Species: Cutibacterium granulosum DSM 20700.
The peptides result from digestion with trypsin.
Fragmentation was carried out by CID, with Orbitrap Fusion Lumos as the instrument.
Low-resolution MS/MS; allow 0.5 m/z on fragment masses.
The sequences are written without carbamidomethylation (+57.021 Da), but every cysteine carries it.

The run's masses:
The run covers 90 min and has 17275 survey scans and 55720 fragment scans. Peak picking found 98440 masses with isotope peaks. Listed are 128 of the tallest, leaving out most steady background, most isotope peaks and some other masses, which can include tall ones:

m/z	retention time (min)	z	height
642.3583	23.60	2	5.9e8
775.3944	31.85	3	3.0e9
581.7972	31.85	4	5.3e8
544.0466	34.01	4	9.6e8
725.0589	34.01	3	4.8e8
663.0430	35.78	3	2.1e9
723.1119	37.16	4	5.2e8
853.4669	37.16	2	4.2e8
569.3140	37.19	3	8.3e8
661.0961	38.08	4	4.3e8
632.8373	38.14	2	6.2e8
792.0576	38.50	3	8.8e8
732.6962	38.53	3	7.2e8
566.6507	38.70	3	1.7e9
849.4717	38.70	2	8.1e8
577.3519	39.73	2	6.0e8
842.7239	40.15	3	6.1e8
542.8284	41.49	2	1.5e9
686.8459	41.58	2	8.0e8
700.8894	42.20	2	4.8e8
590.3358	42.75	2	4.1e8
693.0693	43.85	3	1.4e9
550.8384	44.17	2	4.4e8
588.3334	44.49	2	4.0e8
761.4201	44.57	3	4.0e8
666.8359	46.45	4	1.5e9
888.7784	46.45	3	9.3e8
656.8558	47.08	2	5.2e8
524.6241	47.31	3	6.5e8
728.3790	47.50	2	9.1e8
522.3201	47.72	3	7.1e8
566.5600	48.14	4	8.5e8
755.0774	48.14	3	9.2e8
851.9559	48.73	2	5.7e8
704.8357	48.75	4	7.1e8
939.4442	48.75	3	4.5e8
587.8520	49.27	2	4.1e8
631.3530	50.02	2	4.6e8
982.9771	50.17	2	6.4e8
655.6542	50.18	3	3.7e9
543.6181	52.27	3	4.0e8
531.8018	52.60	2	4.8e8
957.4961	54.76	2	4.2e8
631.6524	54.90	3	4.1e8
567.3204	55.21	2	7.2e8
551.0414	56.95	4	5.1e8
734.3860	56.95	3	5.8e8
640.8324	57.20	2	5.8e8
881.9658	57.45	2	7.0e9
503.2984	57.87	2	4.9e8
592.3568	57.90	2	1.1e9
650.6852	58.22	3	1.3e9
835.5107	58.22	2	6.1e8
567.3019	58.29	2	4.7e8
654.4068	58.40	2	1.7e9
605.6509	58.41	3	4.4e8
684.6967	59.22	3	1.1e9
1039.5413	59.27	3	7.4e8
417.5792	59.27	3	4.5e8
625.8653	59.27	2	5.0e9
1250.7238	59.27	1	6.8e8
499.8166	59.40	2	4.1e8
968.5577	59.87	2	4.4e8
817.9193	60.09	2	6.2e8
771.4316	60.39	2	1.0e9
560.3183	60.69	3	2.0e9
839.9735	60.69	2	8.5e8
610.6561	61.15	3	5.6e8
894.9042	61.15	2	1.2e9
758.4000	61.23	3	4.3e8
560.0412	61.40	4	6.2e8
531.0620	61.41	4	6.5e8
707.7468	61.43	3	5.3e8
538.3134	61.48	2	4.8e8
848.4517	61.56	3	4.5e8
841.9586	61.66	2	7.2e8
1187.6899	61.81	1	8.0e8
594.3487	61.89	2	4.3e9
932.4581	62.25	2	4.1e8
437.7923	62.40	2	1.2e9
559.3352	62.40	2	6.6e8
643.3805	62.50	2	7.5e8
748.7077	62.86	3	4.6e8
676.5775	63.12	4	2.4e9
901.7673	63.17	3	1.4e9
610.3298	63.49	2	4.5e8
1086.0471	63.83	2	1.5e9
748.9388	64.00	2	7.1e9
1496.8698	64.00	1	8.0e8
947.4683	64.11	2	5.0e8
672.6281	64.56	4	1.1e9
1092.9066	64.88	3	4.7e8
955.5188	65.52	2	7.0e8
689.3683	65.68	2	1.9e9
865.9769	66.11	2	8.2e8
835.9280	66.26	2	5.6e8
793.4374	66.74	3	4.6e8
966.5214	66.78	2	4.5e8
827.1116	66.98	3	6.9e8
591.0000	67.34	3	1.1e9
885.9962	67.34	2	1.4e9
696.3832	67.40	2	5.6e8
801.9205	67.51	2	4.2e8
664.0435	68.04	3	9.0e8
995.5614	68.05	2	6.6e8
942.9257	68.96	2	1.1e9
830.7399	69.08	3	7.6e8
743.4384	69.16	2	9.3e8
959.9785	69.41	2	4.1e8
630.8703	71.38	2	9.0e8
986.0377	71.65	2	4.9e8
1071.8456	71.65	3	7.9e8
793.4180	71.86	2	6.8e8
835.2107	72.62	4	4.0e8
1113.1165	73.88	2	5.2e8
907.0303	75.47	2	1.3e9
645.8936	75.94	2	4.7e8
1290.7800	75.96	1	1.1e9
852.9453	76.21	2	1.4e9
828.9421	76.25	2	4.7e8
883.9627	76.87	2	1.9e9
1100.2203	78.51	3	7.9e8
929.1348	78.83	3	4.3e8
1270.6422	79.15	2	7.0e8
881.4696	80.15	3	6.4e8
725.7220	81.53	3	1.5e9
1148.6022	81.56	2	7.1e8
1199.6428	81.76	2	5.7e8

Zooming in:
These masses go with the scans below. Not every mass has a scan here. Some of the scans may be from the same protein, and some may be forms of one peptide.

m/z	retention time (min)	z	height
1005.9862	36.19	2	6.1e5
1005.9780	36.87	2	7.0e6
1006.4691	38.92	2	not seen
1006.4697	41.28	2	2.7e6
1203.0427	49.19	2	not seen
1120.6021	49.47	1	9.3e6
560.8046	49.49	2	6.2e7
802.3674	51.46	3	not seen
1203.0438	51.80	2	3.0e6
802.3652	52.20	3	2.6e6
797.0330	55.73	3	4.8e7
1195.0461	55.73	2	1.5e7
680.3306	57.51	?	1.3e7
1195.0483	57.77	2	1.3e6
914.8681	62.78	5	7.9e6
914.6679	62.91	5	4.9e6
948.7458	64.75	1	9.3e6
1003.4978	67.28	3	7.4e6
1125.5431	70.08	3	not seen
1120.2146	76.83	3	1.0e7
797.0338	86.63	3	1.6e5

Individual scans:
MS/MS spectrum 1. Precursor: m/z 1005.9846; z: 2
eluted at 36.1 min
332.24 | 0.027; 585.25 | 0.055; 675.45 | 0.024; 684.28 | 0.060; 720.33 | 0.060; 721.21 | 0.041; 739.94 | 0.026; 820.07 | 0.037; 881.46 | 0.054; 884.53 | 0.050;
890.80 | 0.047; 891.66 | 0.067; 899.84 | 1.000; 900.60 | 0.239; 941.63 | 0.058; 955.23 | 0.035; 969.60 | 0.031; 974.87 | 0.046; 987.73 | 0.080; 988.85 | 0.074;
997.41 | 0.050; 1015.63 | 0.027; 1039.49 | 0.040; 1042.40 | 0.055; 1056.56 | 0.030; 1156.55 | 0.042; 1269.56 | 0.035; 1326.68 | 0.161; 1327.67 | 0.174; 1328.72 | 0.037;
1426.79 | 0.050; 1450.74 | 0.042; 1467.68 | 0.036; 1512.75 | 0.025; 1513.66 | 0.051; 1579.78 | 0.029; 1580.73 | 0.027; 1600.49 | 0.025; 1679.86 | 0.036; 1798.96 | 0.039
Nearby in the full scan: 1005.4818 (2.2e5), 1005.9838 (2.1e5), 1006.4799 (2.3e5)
Peak assignments:
585.25	b6
684.28	b7
884.53	y7
899.84	y17^2+
941.63	a10
969.60	b10
1039.49	b11-NH3
1042.40	y9
1056.56	b11
1156.55	y10
1327.67	y12
1328.72	y12 13C
1426.79	y13
1450.74	b14
1513.66	y14
1579.78	b15
1580.73	b15 13C
1798.96	y17
Top candidate: IVPTSSVGNNSAYCEVADK - 0.90
From: Acetyl-CoA hydrolase (L860_06380, A0A9X5R3K9)

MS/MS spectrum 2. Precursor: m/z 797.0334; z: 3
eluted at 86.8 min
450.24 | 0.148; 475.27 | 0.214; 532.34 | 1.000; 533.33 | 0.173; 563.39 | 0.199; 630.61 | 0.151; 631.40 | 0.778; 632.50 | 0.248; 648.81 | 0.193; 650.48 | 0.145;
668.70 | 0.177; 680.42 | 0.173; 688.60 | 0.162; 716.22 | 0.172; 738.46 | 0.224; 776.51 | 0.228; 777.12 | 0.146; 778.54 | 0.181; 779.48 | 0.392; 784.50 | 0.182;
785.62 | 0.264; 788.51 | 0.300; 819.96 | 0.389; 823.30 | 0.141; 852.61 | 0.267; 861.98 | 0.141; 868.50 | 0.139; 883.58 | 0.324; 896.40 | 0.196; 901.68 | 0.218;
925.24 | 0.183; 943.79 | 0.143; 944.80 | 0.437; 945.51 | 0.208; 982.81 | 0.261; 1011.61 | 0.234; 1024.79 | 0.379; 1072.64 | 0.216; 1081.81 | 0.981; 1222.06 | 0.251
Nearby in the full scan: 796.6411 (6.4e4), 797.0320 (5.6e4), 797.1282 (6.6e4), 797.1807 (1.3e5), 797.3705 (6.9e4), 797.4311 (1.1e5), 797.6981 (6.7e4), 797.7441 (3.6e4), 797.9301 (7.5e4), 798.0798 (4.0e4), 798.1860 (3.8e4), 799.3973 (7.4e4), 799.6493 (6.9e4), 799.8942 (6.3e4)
Peak assignments:
630.61	y11^2+ or y16^3+
680.42	y6
738.46	y13^2+ or b13-H2O^2+
819.96	y14^2+
896.40	y8
901.68	y15^2+
944.80	y16^2+
1072.64	y19-H2O^2+
1081.81	y19^2+
Top candidate: INDGTSYYTDIHLSESGMMVR - 0.90
From: Acetyl-CoA hydrolase (L860_06380, A0A9X5R3K9)

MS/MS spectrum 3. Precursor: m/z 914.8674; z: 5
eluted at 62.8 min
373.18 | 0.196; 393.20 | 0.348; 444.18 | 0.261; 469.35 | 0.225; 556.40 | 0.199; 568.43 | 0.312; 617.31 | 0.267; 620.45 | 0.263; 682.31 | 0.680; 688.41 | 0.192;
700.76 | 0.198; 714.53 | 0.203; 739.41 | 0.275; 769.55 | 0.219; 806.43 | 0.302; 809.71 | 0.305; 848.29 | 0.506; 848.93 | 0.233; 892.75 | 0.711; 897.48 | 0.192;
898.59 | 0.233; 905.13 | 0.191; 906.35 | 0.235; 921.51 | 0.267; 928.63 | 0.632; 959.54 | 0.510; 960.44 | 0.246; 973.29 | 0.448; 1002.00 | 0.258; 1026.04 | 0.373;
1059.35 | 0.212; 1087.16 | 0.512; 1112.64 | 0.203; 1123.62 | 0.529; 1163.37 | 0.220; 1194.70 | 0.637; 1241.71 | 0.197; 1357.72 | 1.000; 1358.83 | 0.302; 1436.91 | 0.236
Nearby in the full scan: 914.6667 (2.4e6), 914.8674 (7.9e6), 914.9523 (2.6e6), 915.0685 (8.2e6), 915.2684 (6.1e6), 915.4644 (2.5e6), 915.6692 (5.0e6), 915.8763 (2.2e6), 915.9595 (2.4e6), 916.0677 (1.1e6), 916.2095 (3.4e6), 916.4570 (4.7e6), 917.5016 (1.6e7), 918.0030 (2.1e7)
Peak assignments:
444.18	y4
469.35	b4
568.43	b5
682.31	y6 or b6
769.55	b7
848.29	y15^2+
Top candidate: IIIEVNSWQSEDLEGMHDVYQGFALPPNRKPIPITHPGDR via the M+1 peak - 0.30 or IIIEVNSWQSEDLEGMHDVYQGFALPPN(deam)RKPIPITHPGDR - 0.25 or other - 0.45
Deamidation and a 13C precursor both add about 1 Da.
From: Acetyl-CoA hydrolase (L860_06380, A0A9X5R3K9), if the peptide is right

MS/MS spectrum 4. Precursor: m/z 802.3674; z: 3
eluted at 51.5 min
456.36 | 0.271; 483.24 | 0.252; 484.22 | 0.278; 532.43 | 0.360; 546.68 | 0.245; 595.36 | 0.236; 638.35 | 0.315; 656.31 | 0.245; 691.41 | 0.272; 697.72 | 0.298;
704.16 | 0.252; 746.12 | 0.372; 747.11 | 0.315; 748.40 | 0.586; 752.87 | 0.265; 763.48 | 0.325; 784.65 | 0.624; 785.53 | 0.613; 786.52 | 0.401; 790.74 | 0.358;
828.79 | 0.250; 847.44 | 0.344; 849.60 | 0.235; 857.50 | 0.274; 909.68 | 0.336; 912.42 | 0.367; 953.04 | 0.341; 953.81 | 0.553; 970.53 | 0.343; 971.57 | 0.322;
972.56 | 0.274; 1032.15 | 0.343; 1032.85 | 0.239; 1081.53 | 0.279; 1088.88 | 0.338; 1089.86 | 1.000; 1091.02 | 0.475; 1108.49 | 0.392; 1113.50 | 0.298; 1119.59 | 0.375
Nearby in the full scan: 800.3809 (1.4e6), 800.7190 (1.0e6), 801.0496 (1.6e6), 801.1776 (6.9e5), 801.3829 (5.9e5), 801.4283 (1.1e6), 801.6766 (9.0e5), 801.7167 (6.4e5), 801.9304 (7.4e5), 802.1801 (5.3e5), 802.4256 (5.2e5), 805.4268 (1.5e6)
Peak assignments:
483.24	b5-H2O
484.22	b5-NH3
638.35	y11^2+
790.74	b14^2+
909.68	y15^2+
912.42	y8
953.04	y16^2+
1032.15	y18^2+
1089.86	y19^2+
Top candidate: INDGTSYYTDIHLSESGM(ox)MVR - 0.45 or INDGTSYYTDIHLSESGMM(ox)VR - 0.45
The site of the modification is ambiguous.
From: Acetyl-CoA hydrolase (L860_06380, A0A9X5R3K9)

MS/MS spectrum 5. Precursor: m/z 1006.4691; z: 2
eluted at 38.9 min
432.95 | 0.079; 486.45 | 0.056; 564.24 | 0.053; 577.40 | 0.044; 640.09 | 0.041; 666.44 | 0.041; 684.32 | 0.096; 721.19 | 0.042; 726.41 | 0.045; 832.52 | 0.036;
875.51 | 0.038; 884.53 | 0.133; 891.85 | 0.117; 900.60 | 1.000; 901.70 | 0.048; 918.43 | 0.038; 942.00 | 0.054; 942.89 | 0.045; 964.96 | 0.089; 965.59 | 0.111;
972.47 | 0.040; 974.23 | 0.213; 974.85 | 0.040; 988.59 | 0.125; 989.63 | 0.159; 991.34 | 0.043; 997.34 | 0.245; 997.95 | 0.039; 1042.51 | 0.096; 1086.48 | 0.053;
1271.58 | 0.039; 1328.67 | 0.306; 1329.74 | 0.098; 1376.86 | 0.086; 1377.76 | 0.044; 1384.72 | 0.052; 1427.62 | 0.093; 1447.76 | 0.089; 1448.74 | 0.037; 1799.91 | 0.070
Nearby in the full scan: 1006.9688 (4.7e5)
Peak assignments:
666.44	b7-H2O
684.32	b7
721.19	y6
884.53	y7
900.60	y17^2+
997.34	prec-H2O^2+
1042.51	y9
1271.58	y11
1328.67	y12
1329.74	y12 13C
1427.62	y13
1799.91	y17
Top candidate: IVPTSSVGNN(deam)SAYCEVADK - 0.50 or IVPTSSVGN(deam)NSAYCEVADK - 0.40
The site of the modification is ambiguous.
From: Acetyl-CoA hydrolase (L860_06380, A0A9X5R3K9)

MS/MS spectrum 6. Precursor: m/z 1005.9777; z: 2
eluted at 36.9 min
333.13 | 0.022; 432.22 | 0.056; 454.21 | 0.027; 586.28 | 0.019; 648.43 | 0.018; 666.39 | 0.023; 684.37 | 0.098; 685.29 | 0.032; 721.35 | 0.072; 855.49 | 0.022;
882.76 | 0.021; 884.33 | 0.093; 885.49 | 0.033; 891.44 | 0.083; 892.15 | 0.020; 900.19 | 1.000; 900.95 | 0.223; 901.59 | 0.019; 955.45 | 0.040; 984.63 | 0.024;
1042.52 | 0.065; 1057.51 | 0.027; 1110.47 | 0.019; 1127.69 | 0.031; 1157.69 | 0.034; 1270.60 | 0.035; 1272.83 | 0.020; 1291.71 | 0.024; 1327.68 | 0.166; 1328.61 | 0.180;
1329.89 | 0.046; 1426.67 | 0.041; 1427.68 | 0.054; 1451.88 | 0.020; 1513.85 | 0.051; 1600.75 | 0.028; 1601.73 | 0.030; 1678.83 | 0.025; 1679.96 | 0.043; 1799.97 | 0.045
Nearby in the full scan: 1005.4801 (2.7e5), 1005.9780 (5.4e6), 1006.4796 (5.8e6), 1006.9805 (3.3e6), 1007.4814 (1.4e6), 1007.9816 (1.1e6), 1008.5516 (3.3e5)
Same precursor as scan 1. The peaks in common include scan 1's b7, y7, y9, y12, y13, y14 and y17^2+.
Peak assignments:
333.13	y3
432.22	y4
666.39	b7-H2O
684.37	b7
685.29	b7 13C
721.35	y6
855.49	b9
884.33	y7
885.49	y7 13C
900.19	y17^2+
955.45	y8
1042.52	y9
1127.69	b12
1270.60	y11
1327.68	y12
1426.67	y13
1513.85	y14
1600.75	y15
1601.73	y15 13C
1678.83	b16
Top candidate: IVPTSSVGNNSAYCEVADK - 0.99
From: Acetyl-CoA hydrolase (L860_06380, A0A9X5R3K9)

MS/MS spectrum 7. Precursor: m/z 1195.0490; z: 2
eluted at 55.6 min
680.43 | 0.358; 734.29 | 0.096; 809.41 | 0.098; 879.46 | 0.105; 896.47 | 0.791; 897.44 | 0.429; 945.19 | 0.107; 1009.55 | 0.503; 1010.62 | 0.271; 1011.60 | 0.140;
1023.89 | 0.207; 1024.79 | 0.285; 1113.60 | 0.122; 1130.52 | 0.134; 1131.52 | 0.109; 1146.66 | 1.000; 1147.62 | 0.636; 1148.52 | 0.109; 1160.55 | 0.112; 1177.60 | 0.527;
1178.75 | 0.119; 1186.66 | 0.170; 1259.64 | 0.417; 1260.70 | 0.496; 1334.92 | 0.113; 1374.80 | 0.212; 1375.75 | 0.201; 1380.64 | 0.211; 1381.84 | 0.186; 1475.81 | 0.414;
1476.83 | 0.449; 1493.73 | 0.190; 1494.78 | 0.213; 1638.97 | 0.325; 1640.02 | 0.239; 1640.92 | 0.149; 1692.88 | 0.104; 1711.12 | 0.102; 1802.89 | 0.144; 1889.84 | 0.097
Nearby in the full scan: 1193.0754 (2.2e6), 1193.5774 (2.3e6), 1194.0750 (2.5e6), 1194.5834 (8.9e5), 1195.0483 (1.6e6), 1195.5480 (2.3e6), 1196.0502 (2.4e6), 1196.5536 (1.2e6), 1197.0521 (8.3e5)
The same neutral mass as scan 2, at another charge, but 31 min earlier. The peaks in common include scan 2's y6, y8 and y16^2+.
Peak assignments:
680.43	y6
734.29	b7-NH3
809.41	y7
879.46	y8-NH3
896.47	y8
897.44	y8 13C
945.19	y16^2+
1009.55	y9
1010.62	y9 13C
1113.60	b10-NH3
1130.52	b10
1131.52	b10 13C
1146.66	y10
1147.62	y10 13C
1259.64	y11
1374.80	y12
1375.75	y12 13C
1380.64	b12
1475.81	y13
1493.73	b13
1494.78	b13 13C
1638.97	y14
1640.02	y14 13C
1692.88	b15-NH3
Top candidate: INDGTSYYTDIHLSESGMMVR - 0.99
From: Acetyl-CoA hydrolase (L860_06380, A0A9X5R3K9)

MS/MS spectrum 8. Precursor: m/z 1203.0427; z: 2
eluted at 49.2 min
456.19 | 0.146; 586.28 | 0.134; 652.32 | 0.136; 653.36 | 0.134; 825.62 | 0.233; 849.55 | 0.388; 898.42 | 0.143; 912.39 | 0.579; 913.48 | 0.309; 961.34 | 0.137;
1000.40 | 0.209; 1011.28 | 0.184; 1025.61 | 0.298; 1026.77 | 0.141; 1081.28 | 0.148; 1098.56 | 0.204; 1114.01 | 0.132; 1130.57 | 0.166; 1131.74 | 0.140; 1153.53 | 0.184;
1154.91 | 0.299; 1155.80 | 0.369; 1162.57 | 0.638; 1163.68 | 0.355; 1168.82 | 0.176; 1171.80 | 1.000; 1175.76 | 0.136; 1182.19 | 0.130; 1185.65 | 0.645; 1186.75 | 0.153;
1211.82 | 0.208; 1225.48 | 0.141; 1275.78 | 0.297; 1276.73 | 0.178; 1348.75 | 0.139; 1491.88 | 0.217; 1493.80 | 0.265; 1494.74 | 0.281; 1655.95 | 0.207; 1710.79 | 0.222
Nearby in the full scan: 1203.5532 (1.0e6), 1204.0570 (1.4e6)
Peak assignments:
825.62	y7
912.39	y8
913.48	y8 13C
1025.61	y9
1026.77	y9 13C
1130.57	b10
1131.74	b10 13C
1162.57	y10
1163.68	y10 13C
1275.78	y11
1276.73	y11 13C
1491.88	y13
1493.80	b13
1494.74	b13 13C
Top candidate: INDGTSYYTDIHLSESGM(ox)MVR - 0.45 or INDGTSYYTDIHLSESGMM(ox)VR - 0.45
The site of the modification is ambiguous.
From: Acetyl-CoA hydrolase (L860_06380, A0A9X5R3K9)

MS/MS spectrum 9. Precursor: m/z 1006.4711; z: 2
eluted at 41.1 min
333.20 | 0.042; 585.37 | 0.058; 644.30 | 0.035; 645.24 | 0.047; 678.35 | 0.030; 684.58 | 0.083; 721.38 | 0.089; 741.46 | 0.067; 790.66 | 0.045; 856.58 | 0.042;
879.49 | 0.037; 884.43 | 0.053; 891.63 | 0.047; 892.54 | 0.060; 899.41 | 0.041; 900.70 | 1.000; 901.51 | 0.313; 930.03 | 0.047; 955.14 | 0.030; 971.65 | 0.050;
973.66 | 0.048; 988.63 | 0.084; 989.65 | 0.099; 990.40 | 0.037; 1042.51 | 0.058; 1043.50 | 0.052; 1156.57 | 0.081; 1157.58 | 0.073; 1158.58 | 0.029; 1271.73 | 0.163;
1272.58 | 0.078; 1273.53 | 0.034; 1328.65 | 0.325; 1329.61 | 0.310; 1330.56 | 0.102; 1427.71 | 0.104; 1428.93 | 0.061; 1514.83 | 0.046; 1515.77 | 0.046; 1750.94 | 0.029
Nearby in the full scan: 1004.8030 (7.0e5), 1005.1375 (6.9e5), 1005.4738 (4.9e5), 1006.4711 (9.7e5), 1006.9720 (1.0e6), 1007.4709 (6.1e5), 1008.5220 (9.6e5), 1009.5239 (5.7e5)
Relative to scan 1, the neutral mass is about 0.97 Da heavier. The peaks in common include that scan's b6, b7, y7, y9 and y10.
Peak assignments:
333.20	y3
585.37	b6
684.58	b7
721.38	y6
741.46	b8
856.58	b9
884.43	y7
891.63	y17-H2O^2+
900.70	y17^2+
1042.51	y9
1156.57	y10
1157.58	y10 13C
1271.73	y11
1272.58	y11 13C
1328.65	y12
1329.61	y12 13C
1427.71	y13
1514.83	y14
1515.77	y14 13C
1750.94	b17
Top candidate: IVPTSSVGN(deam)NSAYCEVADK - 0.80 or IVPTSSVGNN(deam)SAYCEVADK - 0.15
The site of the modification is ambiguous.
From: Acetyl-CoA hydrolase (L860_06380, A0A9X5R3K9)

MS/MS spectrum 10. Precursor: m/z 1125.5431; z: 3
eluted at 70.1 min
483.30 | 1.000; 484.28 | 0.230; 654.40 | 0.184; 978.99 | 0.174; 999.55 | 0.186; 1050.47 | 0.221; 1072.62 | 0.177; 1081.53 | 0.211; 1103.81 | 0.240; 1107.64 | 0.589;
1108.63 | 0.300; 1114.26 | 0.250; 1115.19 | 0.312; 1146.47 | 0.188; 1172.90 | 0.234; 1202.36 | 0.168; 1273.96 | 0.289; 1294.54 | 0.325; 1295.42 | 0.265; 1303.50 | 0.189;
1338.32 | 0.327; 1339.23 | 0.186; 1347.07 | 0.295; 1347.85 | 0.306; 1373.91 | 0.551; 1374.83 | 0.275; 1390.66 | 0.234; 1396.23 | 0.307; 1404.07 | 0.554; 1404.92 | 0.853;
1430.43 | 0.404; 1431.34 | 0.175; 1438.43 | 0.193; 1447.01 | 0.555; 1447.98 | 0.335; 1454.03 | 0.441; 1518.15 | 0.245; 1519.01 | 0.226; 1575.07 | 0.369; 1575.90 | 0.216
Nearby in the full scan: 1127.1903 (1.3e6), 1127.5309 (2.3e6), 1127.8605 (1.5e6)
Peak assignments:
483.30	y4
484.28	y4 13C
654.40	a6 or y17^3+
999.55	y9
1050.47	y27^3+
1146.47	y20^2+
1303.50	y22^2+
1347.07	y23^2+
1404.07	y24^2+
1447.01	b25^2+
1454.03	y25^2+
1518.15	y26^2+
1575.07	y27^2+
Top candidate: IIIEVNSWQ(deam)SEDLEGM(ox)HDVYQGFALPPNR - 0.30 or IIIEVNSWQSEDLEGM(ox)HDVYQ(deam)GFALPPNR - 0.25 or IIIEVN(deam)SWQSEDLEGM(ox)HDVYQGFALPPNR - 0.05 or other - 0.40
The site of the modification is ambiguous.
From: Acetyl-CoA hydrolase (L860_06380, A0A9X5R3K9), if the peptide is right

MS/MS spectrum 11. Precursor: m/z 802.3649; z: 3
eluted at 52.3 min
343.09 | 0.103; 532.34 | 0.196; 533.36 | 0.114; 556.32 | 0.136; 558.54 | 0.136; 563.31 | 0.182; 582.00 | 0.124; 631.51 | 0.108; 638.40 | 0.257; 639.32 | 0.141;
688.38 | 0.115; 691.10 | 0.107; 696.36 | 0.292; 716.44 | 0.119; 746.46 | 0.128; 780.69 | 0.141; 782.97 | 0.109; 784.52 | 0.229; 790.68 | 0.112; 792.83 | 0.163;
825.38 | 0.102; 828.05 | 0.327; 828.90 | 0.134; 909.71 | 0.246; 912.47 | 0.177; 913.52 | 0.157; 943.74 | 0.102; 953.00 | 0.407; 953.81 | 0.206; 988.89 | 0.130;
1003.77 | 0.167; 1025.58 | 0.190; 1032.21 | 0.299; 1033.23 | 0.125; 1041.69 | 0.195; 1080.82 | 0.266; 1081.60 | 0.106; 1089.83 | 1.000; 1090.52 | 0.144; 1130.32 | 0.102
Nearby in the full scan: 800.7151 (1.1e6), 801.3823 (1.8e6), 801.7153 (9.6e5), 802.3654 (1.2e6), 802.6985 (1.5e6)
Compared with scan 7, this peptide measures about 15.99 Da heavier. Shifted by that mass, divided by the ion's charge: that scan's y6 to 696.36, y7 to 825.38, y8 to 912.47, y9 to 1025.58, y16^2+ to 953.00.
Peak assignments:
343.09	b3
582.00	y10^2+
638.40	y11^2+
691.10	b12^2+
696.36	y6
746.46	y13^2+
825.38	y7
828.05	y14^2+
909.71	y15^2+
912.47	y8
953.00	y16^2+
1003.77	y17^2+
1025.58	y9
1032.21	y18^2+
1089.83	y19^2+
Top candidate: INDGTSYYTDIHLSESGM(ox)MVR - 0.50 or INDGTSYYTDIHLSESGMM(ox)VR - 0.45
The site of the modification is ambiguous.
From: Acetyl-CoA hydrolase (L860_06380, A0A9X5R3K9)

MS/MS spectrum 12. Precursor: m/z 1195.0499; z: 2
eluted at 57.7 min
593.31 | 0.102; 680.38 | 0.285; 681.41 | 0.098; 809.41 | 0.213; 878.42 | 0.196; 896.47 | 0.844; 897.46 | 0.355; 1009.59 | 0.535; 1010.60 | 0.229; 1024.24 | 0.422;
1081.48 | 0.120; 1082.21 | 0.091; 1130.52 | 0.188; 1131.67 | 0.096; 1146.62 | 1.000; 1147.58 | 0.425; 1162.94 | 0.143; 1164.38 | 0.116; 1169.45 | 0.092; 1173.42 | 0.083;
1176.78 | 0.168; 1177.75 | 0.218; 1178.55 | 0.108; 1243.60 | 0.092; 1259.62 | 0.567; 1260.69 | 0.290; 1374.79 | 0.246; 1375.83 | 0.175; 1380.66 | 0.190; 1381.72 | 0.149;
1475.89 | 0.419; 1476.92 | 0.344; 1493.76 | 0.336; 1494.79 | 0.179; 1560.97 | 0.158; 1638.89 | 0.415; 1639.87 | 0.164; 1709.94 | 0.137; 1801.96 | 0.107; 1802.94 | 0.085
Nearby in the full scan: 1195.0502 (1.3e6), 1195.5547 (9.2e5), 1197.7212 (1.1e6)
The same precursor as scan 7, but 2 min later. The peaks in common include scan 7's y7, y8, y9, y10, y11, y12, y13 and y14.
Peak assignments:
593.31	y5
680.38	y6
681.41	y6 13C
809.41	y7
878.42	y8-H2O
896.47	y8
897.46	y8 13C
1009.59	y9
1010.60	y9 13C
1024.24	y18^2+
1081.48	y19^2+
1130.52	b10
1131.67	b10 13C
1146.62	y10
1147.58	y10 13C
1243.60	b11
1259.62	y11
1260.69	y11 13C
1374.79	y12
1375.83	y12 13C
1380.66	b12
1381.72	b12 13C
1475.89	y13
1476.92	y13 13C
1493.76	b13
1494.79	b13 13C
1638.89	y14
1639.87	y14 13C
1709.94	b15
1801.96	y15
1802.94	y15 13C
Top candidate: INDGTSYYTDIHLSESGMMVR - 0.99
From: Acetyl-CoA hydrolase (L860_06380, A0A9X5R3K9)

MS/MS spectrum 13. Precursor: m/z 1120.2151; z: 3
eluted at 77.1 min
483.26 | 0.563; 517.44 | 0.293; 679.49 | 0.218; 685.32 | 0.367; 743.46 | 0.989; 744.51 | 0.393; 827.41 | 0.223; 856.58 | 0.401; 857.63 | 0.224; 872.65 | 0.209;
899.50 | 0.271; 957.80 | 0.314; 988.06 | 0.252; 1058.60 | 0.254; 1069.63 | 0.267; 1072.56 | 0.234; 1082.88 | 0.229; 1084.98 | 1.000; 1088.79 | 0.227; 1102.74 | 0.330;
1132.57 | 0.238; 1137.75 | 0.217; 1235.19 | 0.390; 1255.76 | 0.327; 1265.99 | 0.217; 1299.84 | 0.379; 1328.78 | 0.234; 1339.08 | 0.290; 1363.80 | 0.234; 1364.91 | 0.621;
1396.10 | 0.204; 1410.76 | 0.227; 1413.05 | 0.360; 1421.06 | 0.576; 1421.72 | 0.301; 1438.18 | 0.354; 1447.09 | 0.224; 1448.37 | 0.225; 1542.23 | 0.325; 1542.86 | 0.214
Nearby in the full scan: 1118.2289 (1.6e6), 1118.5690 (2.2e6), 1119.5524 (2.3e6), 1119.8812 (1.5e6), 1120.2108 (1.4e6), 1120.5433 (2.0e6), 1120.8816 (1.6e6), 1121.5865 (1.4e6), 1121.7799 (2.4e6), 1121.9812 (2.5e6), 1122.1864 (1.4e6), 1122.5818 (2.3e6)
Peak assignments: -
Top candidate: none found

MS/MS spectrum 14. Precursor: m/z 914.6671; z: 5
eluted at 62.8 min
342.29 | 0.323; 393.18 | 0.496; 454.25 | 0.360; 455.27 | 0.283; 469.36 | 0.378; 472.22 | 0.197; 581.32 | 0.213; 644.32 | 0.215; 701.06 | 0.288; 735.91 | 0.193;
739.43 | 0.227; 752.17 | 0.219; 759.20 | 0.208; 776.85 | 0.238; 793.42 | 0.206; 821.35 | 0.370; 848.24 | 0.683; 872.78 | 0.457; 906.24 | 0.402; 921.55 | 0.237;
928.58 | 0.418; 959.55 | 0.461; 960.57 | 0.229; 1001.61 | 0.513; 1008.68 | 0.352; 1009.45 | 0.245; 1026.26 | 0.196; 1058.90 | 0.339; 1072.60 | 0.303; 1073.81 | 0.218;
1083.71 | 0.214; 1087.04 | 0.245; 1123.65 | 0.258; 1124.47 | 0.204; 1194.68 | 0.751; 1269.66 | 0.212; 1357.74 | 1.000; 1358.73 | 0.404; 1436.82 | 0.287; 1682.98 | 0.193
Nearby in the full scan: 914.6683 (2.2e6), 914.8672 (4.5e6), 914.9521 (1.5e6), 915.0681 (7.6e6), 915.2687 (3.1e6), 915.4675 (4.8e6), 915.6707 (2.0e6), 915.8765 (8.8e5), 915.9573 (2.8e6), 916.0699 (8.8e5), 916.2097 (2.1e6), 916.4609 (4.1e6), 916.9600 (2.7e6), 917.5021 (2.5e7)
Peak assignments:
469.36	b4
581.32	y5
848.24	y15^2+
1083.71	b9
Top candidate: IIIEVNSWQSEDLEGMHDVYQGFALPPNRKPIPITHPGDR - 0.60 or other - 0.40
From: Acetyl-CoA hydrolase (L860_06380, A0A9X5R3K9), if the peptide is right

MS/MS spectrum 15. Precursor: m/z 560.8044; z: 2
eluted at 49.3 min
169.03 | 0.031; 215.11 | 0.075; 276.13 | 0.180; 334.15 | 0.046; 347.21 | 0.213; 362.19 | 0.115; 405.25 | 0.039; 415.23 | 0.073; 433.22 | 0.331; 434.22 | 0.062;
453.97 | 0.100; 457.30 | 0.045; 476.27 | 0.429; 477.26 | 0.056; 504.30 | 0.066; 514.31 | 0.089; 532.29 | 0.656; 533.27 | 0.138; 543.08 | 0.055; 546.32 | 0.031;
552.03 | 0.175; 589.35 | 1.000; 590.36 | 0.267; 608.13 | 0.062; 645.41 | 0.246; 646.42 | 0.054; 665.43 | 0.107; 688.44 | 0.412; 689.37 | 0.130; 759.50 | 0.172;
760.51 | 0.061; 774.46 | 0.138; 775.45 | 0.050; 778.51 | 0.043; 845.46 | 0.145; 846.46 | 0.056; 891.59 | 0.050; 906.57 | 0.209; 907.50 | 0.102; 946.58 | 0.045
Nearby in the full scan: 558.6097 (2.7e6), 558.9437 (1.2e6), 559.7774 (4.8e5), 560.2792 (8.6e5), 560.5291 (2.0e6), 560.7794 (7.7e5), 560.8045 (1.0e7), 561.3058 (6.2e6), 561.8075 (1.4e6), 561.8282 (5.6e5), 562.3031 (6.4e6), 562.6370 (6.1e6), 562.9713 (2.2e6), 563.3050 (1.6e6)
Peak assignments:
215.11	b2
276.13	y2
334.15	a3
347.21	y3
362.19	b3
405.25	a4
415.23	b4-H2O
433.22	b4
434.22	b4 13C
453.97	y8^2+
476.27	y4
477.26	y4 13C
504.30	a5
514.31	b5-H2O
532.29	b5
533.27	b5 13C
552.03	prec-H2O^2+
589.35	y5
590.36	y5 13C
645.41	b6
646.42	b6 13C
688.44	y6
689.37	y6 13C
759.50	y7
760.51	y7 13C
774.46	b7
775.45	b7 13C
845.46	b8
846.46	b8 13C
906.57	y8
907.50	y8 13C
946.58	b9
Top candidate: VDFAVIEATR - 0.99
From: Acetyl-CoA hydrolase (L860_06380, A0A9X5R3K9)

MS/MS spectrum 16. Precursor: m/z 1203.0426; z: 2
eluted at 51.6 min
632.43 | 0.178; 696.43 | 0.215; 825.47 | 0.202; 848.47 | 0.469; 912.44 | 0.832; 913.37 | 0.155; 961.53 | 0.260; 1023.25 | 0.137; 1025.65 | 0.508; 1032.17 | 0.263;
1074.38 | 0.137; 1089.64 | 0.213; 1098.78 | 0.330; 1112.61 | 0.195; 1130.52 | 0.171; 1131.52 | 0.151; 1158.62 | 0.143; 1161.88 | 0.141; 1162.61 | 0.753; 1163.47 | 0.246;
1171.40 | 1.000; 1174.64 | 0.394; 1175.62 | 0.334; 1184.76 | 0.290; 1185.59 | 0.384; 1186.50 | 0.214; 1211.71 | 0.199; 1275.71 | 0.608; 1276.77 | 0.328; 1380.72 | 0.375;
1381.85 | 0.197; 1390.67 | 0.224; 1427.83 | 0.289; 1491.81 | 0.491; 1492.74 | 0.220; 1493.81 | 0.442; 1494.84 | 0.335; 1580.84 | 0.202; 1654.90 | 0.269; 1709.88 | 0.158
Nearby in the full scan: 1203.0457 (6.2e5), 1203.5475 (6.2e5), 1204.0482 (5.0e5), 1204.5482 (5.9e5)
Against scan 12, the neutral mass is about 15.99 Da heavier. The peaks in common include scan 12's b10, b12, b13 and b15. Moved by the same mass: that scan's y6 to 696.43, y7 to 825.47, y8 to 912.44, y9 to 1025.65, y10 to 1162.61.
Peak assignments:
696.43	y6
825.47	y7
912.44	y8
913.37	y8 13C
1023.25	y18-H2O^2+
1025.65	y9
1032.17	y18^2+
1089.64	y19^2+
1112.61	b10-H2O
1130.52	b10
1131.52	b10 13C
1162.61	y10
1163.47	y10 13C
1275.71	y11
1276.77	y11 13C
1380.72	b12
1381.85	b12 13C
1390.67	y12
1491.81	y13
1492.74	y13 13C
1493.81	b13
1494.84	b13 13C
1580.84	b14
1654.90	y14
1709.88	b15
Top candidate: INDGTSYYTDIHLSESGM(ox)MVR - 0.50 or INDGTSYYTDIHLSESGMM(ox)VR - 0.50
The site of the modification is ambiguous.
From: Acetyl-CoA hydrolase (L860_06380, A0A9X5R3K9)

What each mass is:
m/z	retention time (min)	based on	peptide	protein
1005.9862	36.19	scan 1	IVPTSSVGNNSAYCEVADK	Acetyl-CoA hydrolase (A0A9X5R3K9)
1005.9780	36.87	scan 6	IVPTSSVGNNSAYCEVADK	Acetyl-CoA hydrolase (A0A9X5R3K9)
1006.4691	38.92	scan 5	IVPTSSVGNN(deam)SAYCEVADK (site uncertain)	Acetyl-CoA hydrolase (A0A9X5R3K9)
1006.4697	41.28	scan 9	IVPTSSVGN(deam)NSAYCEVADK (site uncertain)	Acetyl-CoA hydrolase (A0A9X5R3K9)
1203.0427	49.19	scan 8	INDGTSYYTDIHLSESGM(ox)MVR (site uncertain)	Acetyl-CoA hydrolase (A0A9X5R3K9)
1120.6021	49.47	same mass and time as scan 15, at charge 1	VDFAVIEATR	Acetyl-CoA hydrolase (A0A9X5R3K9)
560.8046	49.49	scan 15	VDFAVIEATR	Acetyl-CoA hydrolase (A0A9X5R3K9)
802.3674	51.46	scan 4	INDGTSYYTDIHLSESGM(ox)MVR (site uncertain)	Acetyl-CoA hydrolase (A0A9X5R3K9)
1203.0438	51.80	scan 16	INDGTSYYTDIHLSESGM(ox)MVR (site uncertain)	Acetyl-CoA hydrolase (A0A9X5R3K9)
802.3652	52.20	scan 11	INDGTSYYTDIHLSESGM(ox)MVR (site uncertain)	Acetyl-CoA hydrolase (A0A9X5R3K9)
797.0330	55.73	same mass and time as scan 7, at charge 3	INDGTSYYTDIHLSESGMMVR	Acetyl-CoA hydrolase (A0A9X5R3K9)
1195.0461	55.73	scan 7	INDGTSYYTDIHLSESGMMVR	Acetyl-CoA hydrolase (A0A9X5R3K9)
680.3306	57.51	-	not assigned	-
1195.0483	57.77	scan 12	INDGTSYYTDIHLSESGMMVR	Acetyl-CoA hydrolase (A0A9X5R3K9)
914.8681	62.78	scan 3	IIIEVNSWQSEDLEGMHDVYQGFALPPNRKPIPITHPGDR via the M+1 peak (only a guess)	Acetyl-CoA hydrolase (A0A9X5R3K9), if the peptide is right
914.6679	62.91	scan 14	IIIEVNSWQSEDLEGMHDVYQGFALPPNRKPIPITHPGDR (uncertain)	Acetyl-CoA hydrolase (A0A9X5R3K9), if the peptide is right
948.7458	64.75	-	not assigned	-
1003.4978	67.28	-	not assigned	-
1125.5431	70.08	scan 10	IIIEVNSWQ(deam)SEDLEGM(ox)HDVYQGFALPPNR (only a guess)	Acetyl-CoA hydrolase (A0A9X5R3K9), if the peptide is right
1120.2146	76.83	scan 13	not assigned	-
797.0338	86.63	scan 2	INDGTSYYTDIHLSESGMMVR	Acetyl-CoA hydrolase (A0A9X5R3K9)

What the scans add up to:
- Scans 1, 2, 4, 5, 6, 7, 8, 9, 11, 12, 15 and 16: 3 peptides of Acetyl-CoA hydrolase (L860_06380, A0A9X5R3K9). These scans cover residues 102-122, 129-138 and 145-163 of its 504 residues. Scans 3, 10 and 14 may belong here too.